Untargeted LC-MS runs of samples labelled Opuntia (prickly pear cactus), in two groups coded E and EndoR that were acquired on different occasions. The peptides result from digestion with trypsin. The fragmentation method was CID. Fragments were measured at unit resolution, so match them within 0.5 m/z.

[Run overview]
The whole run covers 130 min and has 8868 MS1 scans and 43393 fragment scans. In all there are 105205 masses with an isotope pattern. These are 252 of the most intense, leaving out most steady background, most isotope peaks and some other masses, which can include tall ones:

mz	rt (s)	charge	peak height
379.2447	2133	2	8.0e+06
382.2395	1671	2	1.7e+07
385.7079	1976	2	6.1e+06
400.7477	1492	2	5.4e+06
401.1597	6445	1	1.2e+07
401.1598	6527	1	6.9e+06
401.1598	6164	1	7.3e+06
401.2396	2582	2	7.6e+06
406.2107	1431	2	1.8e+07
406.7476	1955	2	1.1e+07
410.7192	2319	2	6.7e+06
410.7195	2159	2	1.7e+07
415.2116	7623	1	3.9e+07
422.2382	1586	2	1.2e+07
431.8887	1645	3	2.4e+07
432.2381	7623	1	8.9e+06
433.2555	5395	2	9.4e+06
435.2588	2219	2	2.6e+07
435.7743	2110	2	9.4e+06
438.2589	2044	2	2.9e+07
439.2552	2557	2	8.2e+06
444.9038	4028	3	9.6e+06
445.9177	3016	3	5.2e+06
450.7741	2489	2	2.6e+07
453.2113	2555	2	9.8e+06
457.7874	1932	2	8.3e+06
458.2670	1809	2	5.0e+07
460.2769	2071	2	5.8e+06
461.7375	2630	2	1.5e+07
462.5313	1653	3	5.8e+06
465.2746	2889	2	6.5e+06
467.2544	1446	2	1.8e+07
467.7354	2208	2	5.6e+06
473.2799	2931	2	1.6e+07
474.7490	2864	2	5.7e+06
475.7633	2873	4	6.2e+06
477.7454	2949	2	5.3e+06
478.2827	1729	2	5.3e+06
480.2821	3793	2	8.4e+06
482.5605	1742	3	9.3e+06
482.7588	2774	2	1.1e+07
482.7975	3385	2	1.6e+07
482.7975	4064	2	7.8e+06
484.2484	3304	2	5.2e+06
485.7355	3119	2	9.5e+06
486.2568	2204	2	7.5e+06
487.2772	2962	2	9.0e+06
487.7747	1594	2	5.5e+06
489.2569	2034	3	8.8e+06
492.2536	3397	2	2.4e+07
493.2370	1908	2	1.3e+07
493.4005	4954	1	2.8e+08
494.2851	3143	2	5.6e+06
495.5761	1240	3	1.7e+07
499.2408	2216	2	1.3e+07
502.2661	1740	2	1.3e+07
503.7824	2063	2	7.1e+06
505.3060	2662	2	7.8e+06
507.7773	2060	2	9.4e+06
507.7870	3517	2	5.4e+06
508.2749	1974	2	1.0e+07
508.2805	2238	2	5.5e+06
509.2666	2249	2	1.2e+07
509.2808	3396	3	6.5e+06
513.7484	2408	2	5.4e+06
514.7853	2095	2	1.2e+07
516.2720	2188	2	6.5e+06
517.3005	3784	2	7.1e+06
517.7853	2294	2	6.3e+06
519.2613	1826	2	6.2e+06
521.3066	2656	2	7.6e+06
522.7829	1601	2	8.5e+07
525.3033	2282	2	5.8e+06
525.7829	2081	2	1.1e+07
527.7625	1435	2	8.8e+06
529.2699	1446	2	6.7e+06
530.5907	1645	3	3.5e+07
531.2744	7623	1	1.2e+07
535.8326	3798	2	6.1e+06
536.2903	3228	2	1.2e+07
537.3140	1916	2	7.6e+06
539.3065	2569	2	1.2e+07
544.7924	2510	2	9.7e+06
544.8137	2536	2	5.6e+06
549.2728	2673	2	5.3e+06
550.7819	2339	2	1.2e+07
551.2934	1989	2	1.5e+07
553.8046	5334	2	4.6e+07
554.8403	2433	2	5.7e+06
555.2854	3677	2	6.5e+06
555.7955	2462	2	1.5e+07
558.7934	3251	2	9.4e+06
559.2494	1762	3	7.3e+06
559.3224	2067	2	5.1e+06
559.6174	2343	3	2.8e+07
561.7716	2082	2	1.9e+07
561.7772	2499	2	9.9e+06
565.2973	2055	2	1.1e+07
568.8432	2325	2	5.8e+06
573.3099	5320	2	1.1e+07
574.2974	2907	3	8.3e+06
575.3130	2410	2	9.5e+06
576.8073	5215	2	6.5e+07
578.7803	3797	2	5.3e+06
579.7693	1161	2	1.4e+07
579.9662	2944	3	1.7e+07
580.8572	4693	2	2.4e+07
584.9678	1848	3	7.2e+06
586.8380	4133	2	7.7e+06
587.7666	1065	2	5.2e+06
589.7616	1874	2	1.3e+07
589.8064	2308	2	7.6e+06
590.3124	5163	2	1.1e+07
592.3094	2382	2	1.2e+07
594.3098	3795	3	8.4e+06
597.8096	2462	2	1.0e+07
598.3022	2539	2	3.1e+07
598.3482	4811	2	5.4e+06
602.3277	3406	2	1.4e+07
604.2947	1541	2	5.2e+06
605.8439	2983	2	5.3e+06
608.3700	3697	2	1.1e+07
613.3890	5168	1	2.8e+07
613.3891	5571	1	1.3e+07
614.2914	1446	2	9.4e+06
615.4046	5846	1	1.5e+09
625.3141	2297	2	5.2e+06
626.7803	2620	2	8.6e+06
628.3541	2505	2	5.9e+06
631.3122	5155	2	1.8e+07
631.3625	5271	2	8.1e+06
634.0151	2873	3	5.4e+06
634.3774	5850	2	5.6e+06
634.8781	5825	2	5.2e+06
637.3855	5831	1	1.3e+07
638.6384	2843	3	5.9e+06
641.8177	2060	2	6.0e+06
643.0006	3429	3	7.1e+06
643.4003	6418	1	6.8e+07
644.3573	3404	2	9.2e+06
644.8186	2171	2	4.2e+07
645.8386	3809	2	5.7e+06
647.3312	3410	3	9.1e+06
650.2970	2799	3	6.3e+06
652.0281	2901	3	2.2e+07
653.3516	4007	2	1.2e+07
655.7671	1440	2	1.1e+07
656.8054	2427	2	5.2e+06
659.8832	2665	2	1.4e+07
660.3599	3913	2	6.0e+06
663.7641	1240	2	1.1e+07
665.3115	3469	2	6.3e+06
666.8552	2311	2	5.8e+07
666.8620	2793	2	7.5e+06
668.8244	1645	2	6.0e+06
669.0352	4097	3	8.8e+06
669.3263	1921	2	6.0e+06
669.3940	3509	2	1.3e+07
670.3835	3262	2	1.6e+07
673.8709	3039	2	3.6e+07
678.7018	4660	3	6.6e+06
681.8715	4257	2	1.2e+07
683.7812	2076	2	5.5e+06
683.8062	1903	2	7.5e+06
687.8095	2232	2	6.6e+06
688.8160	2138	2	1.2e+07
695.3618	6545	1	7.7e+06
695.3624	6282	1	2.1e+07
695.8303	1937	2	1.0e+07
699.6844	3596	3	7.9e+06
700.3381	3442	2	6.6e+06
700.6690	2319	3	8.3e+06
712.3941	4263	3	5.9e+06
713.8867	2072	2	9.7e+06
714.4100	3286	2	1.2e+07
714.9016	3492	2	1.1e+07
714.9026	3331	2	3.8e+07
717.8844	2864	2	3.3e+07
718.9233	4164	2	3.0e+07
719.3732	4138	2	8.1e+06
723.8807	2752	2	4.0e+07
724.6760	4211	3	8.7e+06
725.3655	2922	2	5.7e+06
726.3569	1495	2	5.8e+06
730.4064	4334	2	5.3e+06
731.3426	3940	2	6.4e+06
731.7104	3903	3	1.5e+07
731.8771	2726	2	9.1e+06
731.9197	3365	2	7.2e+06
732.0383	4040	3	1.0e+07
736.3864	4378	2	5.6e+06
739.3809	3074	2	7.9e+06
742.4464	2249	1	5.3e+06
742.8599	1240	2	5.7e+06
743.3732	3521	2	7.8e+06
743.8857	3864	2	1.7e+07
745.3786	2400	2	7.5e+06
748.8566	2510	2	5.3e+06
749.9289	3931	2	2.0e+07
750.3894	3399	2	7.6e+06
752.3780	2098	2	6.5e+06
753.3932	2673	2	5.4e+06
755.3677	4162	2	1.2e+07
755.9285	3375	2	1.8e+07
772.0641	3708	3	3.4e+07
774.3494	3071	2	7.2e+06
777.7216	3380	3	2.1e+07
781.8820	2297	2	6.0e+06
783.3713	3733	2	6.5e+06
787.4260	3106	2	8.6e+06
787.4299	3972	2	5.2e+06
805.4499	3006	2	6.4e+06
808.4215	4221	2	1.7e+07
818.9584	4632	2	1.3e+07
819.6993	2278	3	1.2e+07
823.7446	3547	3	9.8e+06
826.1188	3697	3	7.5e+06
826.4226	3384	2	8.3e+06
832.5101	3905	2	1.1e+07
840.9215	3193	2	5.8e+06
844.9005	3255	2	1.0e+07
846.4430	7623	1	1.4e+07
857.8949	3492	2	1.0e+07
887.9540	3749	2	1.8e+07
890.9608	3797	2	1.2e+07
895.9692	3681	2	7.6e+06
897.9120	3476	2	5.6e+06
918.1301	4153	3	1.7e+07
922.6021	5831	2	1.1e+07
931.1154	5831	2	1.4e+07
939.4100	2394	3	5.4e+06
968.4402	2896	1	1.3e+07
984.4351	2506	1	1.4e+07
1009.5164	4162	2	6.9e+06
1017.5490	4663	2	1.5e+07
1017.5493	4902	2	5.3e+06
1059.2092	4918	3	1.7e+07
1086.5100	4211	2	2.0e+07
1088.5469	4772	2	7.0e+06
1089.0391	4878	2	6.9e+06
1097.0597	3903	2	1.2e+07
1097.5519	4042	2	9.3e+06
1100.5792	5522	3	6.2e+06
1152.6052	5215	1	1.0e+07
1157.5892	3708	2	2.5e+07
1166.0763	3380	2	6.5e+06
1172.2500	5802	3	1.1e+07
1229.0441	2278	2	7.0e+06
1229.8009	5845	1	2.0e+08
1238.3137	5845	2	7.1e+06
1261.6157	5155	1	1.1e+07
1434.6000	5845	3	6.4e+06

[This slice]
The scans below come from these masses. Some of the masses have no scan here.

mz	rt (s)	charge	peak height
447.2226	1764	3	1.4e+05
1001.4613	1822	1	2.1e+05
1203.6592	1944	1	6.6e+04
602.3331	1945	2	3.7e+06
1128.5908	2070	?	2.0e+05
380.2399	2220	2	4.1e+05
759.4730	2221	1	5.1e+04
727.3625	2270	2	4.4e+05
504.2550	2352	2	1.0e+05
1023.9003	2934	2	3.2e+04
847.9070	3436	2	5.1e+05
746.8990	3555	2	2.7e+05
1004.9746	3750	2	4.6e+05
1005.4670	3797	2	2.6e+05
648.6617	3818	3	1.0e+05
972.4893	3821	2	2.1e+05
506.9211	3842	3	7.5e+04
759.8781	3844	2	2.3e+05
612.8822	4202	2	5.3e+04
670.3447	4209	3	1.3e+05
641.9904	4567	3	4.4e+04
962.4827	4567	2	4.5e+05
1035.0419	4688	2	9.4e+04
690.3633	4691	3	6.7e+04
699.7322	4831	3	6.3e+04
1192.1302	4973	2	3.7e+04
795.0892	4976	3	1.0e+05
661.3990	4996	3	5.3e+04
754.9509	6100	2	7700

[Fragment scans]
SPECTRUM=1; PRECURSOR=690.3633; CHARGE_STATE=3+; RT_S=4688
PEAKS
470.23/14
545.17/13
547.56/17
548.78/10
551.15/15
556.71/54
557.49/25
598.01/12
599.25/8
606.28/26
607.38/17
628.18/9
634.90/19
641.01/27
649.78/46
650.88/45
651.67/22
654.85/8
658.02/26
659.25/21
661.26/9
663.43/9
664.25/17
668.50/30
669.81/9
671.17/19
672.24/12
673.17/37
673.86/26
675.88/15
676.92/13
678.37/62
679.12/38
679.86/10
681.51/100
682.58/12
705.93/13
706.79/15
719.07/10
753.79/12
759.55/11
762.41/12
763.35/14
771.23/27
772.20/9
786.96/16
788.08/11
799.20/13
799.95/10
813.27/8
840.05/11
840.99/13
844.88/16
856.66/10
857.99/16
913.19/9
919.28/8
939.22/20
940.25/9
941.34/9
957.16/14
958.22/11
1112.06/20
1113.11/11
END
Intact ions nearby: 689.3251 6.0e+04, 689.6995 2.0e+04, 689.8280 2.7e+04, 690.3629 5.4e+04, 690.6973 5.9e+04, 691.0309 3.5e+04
Peak annotations:
551.15  y5
799.20  y7
556.71  y10++
606.28  y11++
649.78  y12++
545.17  b5
658.02  b6
771.23  b7
957.16  b9
919.28  b17++
772.20  b7 M+1
Shortlist:
* IGQFVILSVPSEFTTM[Oxidation]AGR (fairly high, 90%)

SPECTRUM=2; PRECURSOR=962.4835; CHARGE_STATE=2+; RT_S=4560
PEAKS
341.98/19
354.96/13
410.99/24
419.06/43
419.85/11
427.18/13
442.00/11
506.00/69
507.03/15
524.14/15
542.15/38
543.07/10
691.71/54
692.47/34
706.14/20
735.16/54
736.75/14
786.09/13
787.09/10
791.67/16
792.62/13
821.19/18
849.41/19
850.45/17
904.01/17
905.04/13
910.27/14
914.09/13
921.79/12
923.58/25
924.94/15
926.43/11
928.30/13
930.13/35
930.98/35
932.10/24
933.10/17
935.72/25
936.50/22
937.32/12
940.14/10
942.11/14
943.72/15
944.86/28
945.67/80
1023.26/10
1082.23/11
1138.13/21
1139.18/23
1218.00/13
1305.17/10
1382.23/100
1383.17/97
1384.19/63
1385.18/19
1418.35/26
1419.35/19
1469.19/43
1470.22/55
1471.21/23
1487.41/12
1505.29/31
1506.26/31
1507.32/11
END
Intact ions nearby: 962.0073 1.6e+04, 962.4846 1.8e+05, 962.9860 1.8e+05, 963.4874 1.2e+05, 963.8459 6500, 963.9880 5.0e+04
Peak annotations:
419.06  y3
506.00  y4
706.14  y6
821.19  y7
1138.13  y10
1382.23  y12
691.71  y12++
1469.19  y13
735.16  y13++
791.67  y14++
849.41  y15++
341.98  b3
542.15  b5
786.09  b7
1305.17  b12
1418.35  b13
1505.29  b14
524.14  b5-H2O
1487.41  b14-H2O
507.03  y4 M+1
543.07  b5 M+1
1383.17  y12 M+1
1419.35  b13 M+1
1506.26  b14 M+1
Shortlist:
* LLDISPFGLM[Oxidation]DSLSPM[Oxidation]R (high, 99%)

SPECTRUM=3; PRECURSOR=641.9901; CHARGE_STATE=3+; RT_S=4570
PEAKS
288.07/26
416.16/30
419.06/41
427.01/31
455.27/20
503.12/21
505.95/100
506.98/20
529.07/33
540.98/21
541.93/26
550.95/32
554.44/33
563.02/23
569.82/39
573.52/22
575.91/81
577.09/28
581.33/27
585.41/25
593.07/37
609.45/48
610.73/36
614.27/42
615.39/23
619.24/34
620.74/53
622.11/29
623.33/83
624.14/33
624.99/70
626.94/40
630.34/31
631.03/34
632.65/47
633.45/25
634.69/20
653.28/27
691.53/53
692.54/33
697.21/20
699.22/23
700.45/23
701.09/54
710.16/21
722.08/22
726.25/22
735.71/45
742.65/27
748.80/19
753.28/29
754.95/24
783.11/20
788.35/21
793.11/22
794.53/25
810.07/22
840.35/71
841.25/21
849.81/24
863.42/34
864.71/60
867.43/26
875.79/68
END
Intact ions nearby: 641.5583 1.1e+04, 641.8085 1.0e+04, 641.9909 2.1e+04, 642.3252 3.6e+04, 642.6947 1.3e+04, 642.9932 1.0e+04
Same neutral mass as scan 2, at another charge and at about the same time. The peaks in common include scan 2's y3, y4 and y15++.
Peak annotations:
419.06  y3
505.95  y4
619.24  y5
569.82  y10++
735.71  y13++
849.81  y15++
455.27  b4
653.28  b12++
753.28  b14++
875.79  b16++
506.98  y4 M+1
Shortlist:
* LLDISPFGLM[Oxidation]DSLSPM[Oxidation]R (fairly high, 95%)

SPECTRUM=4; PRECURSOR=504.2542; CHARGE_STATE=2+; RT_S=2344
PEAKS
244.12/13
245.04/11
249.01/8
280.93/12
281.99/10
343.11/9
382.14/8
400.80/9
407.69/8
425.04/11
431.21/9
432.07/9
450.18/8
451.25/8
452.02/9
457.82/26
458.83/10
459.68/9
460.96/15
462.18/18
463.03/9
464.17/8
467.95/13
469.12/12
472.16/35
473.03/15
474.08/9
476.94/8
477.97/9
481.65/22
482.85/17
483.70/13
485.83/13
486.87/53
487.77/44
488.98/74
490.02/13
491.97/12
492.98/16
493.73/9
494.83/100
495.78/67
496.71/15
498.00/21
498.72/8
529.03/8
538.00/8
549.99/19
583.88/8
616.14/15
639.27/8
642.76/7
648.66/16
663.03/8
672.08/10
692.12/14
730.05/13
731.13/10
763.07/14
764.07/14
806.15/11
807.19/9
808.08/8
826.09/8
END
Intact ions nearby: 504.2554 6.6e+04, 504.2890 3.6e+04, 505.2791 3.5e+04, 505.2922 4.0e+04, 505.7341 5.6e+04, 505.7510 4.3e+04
Peak annotations:
244.12  y2
343.11  y3
529.03  y4
692.12  y5
763.07  y6
382.14  y6++
460.96  b4-H2O
494.83  precursor-H2O++
Shortlist:
* M[Oxidation]PAYWVPK (high, 99%)

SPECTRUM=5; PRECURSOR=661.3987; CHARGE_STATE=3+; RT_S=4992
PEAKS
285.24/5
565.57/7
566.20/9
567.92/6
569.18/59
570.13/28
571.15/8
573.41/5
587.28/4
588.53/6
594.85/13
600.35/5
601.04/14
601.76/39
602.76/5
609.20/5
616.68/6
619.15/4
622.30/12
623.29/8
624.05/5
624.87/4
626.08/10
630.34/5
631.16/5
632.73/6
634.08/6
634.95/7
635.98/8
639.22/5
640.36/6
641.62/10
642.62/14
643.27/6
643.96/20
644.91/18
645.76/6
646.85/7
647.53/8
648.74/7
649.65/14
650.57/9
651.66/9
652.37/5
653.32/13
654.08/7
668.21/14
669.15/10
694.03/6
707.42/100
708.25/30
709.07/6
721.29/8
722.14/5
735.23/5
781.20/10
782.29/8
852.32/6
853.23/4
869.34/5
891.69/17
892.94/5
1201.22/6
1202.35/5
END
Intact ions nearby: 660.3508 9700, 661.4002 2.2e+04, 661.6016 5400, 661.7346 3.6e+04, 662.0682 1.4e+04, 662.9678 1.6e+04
Peak annotations:
569.18  y5
668.21  y6
781.20  y7
852.32  y8
721.29  y14++
566.20  b12++
601.76  b13++
707.42  b15++
570.13  y5 M+1
Shortlist:
* VLVTGAAGQIGYALVPLIAR (fairly high, 90%)

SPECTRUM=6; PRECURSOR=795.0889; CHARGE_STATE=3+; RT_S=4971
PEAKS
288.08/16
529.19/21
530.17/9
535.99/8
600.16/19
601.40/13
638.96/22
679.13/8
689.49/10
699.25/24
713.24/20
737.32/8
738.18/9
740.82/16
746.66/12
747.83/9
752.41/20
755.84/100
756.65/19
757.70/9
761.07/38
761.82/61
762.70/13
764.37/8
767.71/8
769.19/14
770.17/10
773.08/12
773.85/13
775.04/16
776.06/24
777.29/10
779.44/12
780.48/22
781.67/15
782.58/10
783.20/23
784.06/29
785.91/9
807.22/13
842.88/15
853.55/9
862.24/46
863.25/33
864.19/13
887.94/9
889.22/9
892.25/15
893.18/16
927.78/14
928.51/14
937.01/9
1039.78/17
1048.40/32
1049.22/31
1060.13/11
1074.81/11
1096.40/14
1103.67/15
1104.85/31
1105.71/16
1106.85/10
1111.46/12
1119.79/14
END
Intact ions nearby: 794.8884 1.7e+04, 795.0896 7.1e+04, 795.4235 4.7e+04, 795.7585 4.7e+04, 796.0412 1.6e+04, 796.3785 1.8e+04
Peak annotations:
288.08  y2
529.19  y4
600.16  y5
699.25  y6
862.24  y7
853.55  y15++
1060.13  y19++
807.22  b7
761.82  b14++
842.88  b15++
892.25  b16++
927.78  b17++
1048.40  b19++
1104.85  b20++
530.17  y4 M+1
863.25  y7 M+1
Shortlist:
* TYTQIAEETGLTNVYVAQLLR (fairly high, 90%)

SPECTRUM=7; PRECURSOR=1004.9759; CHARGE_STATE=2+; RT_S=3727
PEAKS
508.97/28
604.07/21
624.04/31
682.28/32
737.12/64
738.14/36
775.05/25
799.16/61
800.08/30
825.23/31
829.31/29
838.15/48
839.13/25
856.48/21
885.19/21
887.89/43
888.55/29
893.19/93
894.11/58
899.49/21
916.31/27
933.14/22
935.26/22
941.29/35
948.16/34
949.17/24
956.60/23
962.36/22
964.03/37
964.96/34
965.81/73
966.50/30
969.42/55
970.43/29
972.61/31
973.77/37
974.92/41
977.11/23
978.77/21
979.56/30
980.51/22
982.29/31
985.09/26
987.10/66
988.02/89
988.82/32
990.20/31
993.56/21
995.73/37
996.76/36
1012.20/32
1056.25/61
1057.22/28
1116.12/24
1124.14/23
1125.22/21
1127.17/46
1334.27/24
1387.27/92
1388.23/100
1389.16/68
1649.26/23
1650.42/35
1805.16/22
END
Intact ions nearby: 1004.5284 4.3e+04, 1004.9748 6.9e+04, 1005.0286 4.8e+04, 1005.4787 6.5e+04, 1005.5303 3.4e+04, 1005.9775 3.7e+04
Peak annotations:
508.97  y4
624.04  y5
737.12  y6
893.19  y8
1056.25  y9
1127.17  y10
1387.27  y12
838.15  y16++
887.89  y17++
829.31  y16-H2O++
604.07  b7-H2O
935.26  b10-H2O
995.73  precursor-H2O++
738.14  y6 M+1
894.11  y8 M+1
1057.22  y9 M+1
1388.23  y12 M+1
Shortlist:
* FSVGSGSPYAYGVLDNGYR (high, 99%)

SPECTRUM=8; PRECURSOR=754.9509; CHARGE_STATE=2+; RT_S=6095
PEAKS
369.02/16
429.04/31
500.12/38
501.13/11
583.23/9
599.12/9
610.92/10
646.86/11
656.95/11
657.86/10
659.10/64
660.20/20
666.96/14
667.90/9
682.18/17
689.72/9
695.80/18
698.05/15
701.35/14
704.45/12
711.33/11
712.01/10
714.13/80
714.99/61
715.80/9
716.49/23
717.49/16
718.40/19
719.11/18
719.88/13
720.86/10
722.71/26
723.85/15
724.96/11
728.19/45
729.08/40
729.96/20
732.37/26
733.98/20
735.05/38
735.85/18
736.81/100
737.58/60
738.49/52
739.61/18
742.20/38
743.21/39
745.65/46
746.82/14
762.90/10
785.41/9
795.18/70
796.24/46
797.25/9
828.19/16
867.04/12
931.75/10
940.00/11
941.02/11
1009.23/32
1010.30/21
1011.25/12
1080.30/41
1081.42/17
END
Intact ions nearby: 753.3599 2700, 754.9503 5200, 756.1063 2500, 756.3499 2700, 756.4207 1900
Peak annotations: none made
Shortlist: no confident match

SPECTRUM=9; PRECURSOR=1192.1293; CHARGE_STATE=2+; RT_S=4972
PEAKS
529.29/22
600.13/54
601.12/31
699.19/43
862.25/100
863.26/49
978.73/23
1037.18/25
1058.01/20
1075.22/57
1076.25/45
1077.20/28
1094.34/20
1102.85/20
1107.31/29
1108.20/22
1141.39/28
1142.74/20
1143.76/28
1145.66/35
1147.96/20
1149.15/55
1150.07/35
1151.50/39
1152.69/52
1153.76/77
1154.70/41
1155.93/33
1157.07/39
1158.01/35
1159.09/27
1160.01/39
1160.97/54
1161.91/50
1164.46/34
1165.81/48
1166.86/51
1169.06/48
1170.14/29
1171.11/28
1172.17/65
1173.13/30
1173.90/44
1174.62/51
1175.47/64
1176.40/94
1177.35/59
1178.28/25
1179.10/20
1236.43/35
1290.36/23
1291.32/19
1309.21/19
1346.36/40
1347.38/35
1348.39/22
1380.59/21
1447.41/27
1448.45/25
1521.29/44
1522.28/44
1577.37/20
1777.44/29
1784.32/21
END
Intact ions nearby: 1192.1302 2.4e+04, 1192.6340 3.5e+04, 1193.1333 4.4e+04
The same neutral mass as scan 6, in a different charge state and at about the same time. Shared peaks include scan 6's y5, y6 and y7.
Peak annotations:
600.13  y5
699.19  y6
862.25  y7
1176.40  y10
1346.36  y12
1141.39  y20++
1037.18  b9
1094.34  b10
1290.36  b12-H2O
863.26  y7 M+1
1177.35  y10 M+1
1347.38  y12 M+1
Shortlist:
* TYTQIAEETGLTNVYVAQLLR (high, 99%)

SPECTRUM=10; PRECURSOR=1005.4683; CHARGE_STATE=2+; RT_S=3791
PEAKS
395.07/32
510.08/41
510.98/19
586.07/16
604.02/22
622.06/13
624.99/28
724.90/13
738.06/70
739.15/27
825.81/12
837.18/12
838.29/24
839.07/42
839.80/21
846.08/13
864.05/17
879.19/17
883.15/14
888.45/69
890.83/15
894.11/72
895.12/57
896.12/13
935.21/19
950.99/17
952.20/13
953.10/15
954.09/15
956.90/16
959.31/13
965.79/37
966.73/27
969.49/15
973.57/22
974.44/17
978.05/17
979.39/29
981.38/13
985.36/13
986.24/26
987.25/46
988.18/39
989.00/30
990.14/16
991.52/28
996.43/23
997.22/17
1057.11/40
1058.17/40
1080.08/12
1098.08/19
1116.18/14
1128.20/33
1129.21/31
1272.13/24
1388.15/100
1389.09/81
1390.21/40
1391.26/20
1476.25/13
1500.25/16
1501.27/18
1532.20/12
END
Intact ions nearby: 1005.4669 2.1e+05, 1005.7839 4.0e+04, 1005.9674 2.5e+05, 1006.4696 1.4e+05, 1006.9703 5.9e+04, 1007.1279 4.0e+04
Peak annotations:
395.07  y3
510.08  y4
624.99  y5
738.06  y6
837.18  y7
894.11  y8
1057.11  y9
1128.20  y10
839.07  y16++
888.45  y17++
622.06  b7
953.10  b10
1116.18  b11
604.02  b7-H2O
864.05  b9-H2O
935.21  b10-H2O
996.43  precursor-H2O++
510.98  y4 M+1
739.15  y6 M+1
Shortlist:
* FSVGSGSPYAYGVLDN[Deamidated]GYR (fairly high, 95%)

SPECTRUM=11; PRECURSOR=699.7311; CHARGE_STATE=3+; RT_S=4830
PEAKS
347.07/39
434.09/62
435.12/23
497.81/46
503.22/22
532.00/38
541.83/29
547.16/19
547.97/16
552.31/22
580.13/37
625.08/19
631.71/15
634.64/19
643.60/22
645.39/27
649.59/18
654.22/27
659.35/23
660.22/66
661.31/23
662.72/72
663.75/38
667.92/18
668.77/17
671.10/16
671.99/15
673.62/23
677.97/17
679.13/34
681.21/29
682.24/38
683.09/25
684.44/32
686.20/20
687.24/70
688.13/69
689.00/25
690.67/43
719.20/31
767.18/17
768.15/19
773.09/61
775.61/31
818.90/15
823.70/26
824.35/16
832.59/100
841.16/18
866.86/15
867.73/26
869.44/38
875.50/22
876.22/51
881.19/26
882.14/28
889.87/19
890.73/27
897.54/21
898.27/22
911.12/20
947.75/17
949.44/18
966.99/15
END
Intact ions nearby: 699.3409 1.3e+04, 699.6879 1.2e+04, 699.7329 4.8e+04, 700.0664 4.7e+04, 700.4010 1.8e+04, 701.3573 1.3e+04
Peak annotations:
347.07  y3
434.09  y4
547.16  y5
660.22  y6
552.31  y10++
768.15  b7
881.19  b8
497.81  b9++
662.72  b12++
719.20  b13++
775.61  b14++
832.59  b15++
876.22  b16++
435.12  y4 M+1
661.31  y6 M+1
Shortlist:
* DAQKPLDILSNEIILSSLK (fairly high, 90%)

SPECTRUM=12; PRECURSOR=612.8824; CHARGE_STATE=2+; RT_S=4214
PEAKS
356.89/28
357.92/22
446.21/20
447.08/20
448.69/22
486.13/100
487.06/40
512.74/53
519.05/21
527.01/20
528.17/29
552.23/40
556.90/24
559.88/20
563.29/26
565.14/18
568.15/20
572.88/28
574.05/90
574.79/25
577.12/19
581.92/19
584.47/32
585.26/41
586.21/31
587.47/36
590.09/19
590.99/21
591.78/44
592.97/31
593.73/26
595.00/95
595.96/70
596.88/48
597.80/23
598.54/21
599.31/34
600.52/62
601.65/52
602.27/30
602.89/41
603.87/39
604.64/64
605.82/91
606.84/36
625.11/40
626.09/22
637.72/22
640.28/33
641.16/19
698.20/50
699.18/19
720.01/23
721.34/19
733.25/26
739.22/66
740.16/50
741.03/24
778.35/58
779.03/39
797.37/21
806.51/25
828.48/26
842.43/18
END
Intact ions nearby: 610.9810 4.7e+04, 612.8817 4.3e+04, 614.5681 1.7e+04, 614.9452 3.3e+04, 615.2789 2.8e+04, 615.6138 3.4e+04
Peak annotations:
486.13  y4
585.26  y5
698.20  y6
797.37  y7
512.74  y9++
527.01  b5
640.28  b6
739.22  b7
721.34  b7-H2O
487.06  y4 M+1
699.18  y6 M+1
Shortlist:
* SLVQVLVPELK (high, 98%)

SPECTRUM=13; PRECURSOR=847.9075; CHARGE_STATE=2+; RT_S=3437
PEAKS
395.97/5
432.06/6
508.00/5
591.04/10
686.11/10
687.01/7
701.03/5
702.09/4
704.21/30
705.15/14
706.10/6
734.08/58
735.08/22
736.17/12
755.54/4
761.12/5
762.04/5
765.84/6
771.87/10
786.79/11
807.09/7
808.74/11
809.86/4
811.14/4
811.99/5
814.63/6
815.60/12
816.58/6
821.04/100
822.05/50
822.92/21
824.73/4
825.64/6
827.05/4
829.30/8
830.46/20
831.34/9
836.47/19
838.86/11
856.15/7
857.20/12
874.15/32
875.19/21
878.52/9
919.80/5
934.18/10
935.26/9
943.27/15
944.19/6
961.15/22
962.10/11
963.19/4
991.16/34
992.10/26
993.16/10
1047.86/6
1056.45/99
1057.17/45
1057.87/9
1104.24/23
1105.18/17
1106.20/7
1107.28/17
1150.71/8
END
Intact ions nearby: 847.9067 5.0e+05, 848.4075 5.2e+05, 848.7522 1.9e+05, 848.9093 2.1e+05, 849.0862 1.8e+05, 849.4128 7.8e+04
Peak annotations:
508.00  y4
734.08  y6
821.04  y7
934.18  y8
991.16  y9
1104.24  y10
591.04  b5
704.21  b6
761.12  b7
874.15  b8
961.15  b9
686.11  b6-H2O
856.15  b8-H2O
857.20  b8-NH3
943.27  b9-H2O
838.86  precursor-H2O++
705.15  b6 M+1
735.08  y6 M+1
822.05  y7 M+1
875.19  b8 M+1
962.10  b9 M+1
992.10  y9 M+1
1105.18  y10 M+1
Shortlist:
* FDTQVLGLSPEDAM[Oxidation]R (fairly high, 90%)

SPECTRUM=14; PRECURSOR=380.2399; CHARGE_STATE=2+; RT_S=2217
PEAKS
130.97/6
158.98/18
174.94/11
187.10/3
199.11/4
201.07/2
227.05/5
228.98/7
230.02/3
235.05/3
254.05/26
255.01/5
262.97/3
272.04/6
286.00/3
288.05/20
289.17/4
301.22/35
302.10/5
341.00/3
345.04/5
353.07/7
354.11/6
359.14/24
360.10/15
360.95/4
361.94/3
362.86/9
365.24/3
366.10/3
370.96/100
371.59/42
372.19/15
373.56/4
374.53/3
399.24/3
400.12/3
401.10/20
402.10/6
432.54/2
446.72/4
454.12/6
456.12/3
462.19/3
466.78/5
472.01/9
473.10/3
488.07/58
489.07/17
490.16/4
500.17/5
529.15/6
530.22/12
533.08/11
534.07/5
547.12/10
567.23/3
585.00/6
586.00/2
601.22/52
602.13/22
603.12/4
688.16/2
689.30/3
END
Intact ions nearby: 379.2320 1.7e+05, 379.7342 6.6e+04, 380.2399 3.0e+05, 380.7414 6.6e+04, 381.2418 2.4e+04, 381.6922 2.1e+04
Peak annotations:
174.94  y1
288.05  y2
401.10  y3
488.07  y4
601.22  y5
301.22  y5++
158.98  b2
272.04  b3
359.14  b4
472.01  b5
254.05  b3-H2O
341.00  b4-H2O
454.12  b5-H2O
567.23  b6-H2O
130.97  a2
370.96  precursor-H2O++
402.10  y3 M+1
473.10  b5 M+1
489.07  y4 M+1
602.13  y5 M+1
Shortlist:
* ASLSLIR (fairly high, 85%)

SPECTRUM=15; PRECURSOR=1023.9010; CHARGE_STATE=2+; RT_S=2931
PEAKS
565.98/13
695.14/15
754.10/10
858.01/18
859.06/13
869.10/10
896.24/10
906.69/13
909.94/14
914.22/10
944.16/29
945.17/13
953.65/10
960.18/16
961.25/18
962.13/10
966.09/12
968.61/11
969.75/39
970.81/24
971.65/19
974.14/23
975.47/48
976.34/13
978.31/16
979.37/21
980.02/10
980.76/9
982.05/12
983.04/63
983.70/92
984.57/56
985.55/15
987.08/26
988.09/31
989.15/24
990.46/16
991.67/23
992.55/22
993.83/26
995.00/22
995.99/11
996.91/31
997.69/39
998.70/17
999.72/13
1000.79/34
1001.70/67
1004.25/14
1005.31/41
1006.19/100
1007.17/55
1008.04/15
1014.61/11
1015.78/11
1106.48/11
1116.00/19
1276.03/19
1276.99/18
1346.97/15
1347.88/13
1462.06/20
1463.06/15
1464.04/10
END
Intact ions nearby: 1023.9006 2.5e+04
Peak annotations:
565.98  y4
695.14  y5
858.01  y6
987.08  y7
1116.00  y8
1276.03  y9
1462.06  y11
966.09  y15++
754.10  b7-NH3
1014.61  precursor-H2O++
1276.99  y9 M+1
1463.06  y11 M+1
Shortlist:
* DLNELDAC[Carbamidomethyl]EEYEDEM[Oxidation]R (fairly high, 90%)

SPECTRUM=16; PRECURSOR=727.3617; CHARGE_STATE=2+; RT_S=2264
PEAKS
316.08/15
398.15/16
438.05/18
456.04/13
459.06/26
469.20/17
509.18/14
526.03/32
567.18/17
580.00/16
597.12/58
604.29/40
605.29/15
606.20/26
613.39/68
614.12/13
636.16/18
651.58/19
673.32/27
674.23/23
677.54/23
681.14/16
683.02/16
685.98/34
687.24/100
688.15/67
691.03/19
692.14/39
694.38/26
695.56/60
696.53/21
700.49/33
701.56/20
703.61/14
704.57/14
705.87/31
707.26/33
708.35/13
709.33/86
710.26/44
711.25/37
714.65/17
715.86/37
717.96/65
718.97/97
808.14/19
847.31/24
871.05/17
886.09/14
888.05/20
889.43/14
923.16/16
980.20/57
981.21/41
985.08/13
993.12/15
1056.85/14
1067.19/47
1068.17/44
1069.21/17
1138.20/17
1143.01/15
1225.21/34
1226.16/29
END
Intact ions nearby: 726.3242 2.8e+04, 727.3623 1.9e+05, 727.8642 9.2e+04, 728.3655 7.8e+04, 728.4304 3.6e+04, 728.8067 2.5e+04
Peak annotations:
459.06  y4
606.20  y5
707.26  y6
808.14  y7
923.16  y8
980.20  y9
1067.19  y10
1138.20  y11
1225.21  y12
613.39  y12++
677.54  y13++
316.08  b3
456.04  b5-H2O
717.96  precursor-H2O++
708.35  y6 M+1
981.21  y9 M+1
1226.16  y12 M+1
Shortlist:
* VESASGDTTFQALK (high, 99%)

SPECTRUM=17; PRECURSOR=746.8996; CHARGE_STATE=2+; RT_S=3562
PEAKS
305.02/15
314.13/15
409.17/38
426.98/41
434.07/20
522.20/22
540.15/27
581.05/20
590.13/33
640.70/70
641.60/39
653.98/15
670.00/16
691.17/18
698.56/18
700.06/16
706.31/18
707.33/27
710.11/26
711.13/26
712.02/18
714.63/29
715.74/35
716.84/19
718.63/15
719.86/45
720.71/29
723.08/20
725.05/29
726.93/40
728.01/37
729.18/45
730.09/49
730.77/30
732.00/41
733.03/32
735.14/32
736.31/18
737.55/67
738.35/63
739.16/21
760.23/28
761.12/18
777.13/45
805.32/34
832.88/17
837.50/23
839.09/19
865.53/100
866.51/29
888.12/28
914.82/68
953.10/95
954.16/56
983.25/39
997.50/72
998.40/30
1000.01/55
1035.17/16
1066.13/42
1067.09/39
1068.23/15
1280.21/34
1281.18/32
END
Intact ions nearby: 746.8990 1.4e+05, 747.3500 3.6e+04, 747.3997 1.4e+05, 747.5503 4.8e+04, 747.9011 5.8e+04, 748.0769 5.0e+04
Peak annotations: none made
Shortlist: unassigned

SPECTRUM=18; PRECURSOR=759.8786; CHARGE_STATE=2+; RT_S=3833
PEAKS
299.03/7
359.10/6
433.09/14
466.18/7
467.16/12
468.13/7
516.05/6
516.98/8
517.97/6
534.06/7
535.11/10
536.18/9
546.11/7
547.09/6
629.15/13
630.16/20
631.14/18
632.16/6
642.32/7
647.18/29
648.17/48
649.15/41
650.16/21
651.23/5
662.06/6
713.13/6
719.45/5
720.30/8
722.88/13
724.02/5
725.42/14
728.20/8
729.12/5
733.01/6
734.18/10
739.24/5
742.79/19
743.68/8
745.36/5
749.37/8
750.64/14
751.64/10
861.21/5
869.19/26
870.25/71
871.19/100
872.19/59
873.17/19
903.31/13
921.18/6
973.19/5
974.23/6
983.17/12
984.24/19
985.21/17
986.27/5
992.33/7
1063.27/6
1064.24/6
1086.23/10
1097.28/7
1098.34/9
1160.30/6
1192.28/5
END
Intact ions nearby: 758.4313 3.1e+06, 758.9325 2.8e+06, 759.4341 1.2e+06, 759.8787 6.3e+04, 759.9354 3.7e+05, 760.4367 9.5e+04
Peak annotations:
433.09  y4
713.13  b6
642.32  y6-NH3
299.03  a2
750.64  precursor-H2O++
Shortlist:
* YYEAADFILSQAK (fairly high, 90%)

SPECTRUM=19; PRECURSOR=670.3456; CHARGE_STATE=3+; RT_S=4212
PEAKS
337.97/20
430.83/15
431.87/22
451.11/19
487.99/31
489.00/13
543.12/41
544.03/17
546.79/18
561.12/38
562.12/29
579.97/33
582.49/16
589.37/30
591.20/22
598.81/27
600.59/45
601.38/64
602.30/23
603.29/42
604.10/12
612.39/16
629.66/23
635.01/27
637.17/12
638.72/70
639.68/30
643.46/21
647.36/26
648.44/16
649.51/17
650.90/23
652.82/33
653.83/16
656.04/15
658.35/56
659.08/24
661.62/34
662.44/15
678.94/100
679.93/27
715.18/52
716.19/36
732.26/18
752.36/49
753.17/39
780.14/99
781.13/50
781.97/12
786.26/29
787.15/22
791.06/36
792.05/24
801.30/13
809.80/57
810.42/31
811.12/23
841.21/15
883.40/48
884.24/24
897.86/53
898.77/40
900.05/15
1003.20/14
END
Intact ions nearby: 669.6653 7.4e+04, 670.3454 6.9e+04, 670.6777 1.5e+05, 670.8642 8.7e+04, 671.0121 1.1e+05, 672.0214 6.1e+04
Peak annotations:
487.99  y4
715.18  y6
786.26  y7
600.59  y11++
678.94  y12++
752.36  y13++
809.80  y14++
883.40  y15++
589.37  y15+++
612.39  b10++
635.01  b5-H2O
489.00  y4 M+1
Shortlist:
* ENFDFRPGM[Oxidation]IAINLDLK (medium, 70%)
* ENFDFRP[Oxidation]GMIAINLDLK (very low, 30%)

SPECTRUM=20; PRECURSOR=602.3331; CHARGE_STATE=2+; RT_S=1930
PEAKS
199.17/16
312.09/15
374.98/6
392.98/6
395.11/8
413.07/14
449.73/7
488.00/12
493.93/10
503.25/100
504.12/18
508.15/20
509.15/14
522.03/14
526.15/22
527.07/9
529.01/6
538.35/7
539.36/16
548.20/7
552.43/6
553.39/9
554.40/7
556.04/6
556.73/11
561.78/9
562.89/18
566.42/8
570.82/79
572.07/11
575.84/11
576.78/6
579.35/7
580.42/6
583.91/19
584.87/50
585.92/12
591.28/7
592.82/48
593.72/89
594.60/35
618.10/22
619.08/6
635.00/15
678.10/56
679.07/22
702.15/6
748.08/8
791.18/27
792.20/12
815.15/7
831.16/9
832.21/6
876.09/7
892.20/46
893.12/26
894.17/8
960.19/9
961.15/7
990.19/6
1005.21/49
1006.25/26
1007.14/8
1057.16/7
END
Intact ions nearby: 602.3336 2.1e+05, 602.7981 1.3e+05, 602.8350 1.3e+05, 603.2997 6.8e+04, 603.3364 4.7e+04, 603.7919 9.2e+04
Peak annotations:
678.10  y6
791.18  y7
892.20  y8
1005.21  y9
503.25  y9++
312.09  b3
413.07  b4
526.15  b5
395.11  b4-H2O
508.15  b5-H2O
527.07  b5 M+1
679.07  y6 M+1
792.20  y7 M+1
893.12  y8 M+1
1006.25  y9 M+1
Shortlist:
* VVITIDNQSSK (high, 99%)

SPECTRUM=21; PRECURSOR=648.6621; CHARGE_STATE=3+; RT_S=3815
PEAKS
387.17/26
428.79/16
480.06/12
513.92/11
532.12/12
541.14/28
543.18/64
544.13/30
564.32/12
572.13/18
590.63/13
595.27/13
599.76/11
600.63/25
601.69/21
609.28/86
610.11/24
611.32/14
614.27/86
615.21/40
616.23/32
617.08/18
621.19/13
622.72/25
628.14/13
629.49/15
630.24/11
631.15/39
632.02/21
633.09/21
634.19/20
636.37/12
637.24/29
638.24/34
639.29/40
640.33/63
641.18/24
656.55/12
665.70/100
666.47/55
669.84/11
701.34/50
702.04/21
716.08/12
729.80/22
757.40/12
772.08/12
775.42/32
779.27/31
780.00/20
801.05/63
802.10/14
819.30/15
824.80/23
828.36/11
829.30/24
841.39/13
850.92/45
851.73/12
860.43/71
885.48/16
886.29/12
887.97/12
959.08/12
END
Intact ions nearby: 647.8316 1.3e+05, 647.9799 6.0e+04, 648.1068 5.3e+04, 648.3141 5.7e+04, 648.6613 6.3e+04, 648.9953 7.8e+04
Peak annotations:
387.17  y3
543.18  y5
614.27  y6
841.39  y8
564.32  y12++
850.92  y17++
716.08  b7
480.06  b10++
609.28  b13++
665.70  b14++
701.34  b15++
729.80  b16++
779.27  b17++
885.48  b19++
544.13  y5 M+1
615.21  y6 M+1
Shortlist:
* ADGDEEVTAAGSNIAGVVLR (high, 99%)

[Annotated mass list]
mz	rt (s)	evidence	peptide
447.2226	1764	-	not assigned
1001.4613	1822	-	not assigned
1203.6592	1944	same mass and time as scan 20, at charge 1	VVITIDNQSSK
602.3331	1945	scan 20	VVITIDNQSSK
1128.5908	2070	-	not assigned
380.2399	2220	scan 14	ASLSLIR
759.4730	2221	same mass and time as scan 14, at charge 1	ASLSLIR
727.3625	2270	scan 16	VESASGDTTFQALK
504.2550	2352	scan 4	M[Oxidation]PAYWVPK
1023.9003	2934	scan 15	DLNELDAC[Carbamidomethyl]EEYEDEM[Oxidation]R
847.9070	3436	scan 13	FDTQVLGLSPEDAM[Oxidation]R
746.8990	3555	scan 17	not assigned
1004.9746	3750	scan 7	FSVGSGSPYAYGVLDNGYR
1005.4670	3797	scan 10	FSVGSGSPYAYGVLDN[Deamidated]GYR
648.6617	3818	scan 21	ADGDEEVTAAGSNIAGVVLR
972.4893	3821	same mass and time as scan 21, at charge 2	ADGDEEVTAAGSNIAGVVLR
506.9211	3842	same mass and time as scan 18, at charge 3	YYEAADFILSQAK
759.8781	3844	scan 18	YYEAADFILSQAK
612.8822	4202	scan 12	SLVQVLVPELK
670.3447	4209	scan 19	ENFDFRPGM[Oxidation]IAINLDLK (site uncertain)
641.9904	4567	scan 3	LLDISPFGLM[Oxidation]DSLSPM[Oxidation]R
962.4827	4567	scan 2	LLDISPFGLM[Oxidation]DSLSPM[Oxidation]R
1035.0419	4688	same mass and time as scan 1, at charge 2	IGQFVILSVPSEFTTM[Oxidation]AGR
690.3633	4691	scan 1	IGQFVILSVPSEFTTM[Oxidation]AGR
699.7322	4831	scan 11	DAQKPLDILSNEIILSSLK
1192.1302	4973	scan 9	TYTQIAEETGLTNVYVAQLLR
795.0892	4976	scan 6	TYTQIAEETGLTNVYVAQLLR
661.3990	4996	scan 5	VLVTGAAGQIGYALVPLIAR
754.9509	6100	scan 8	not assigned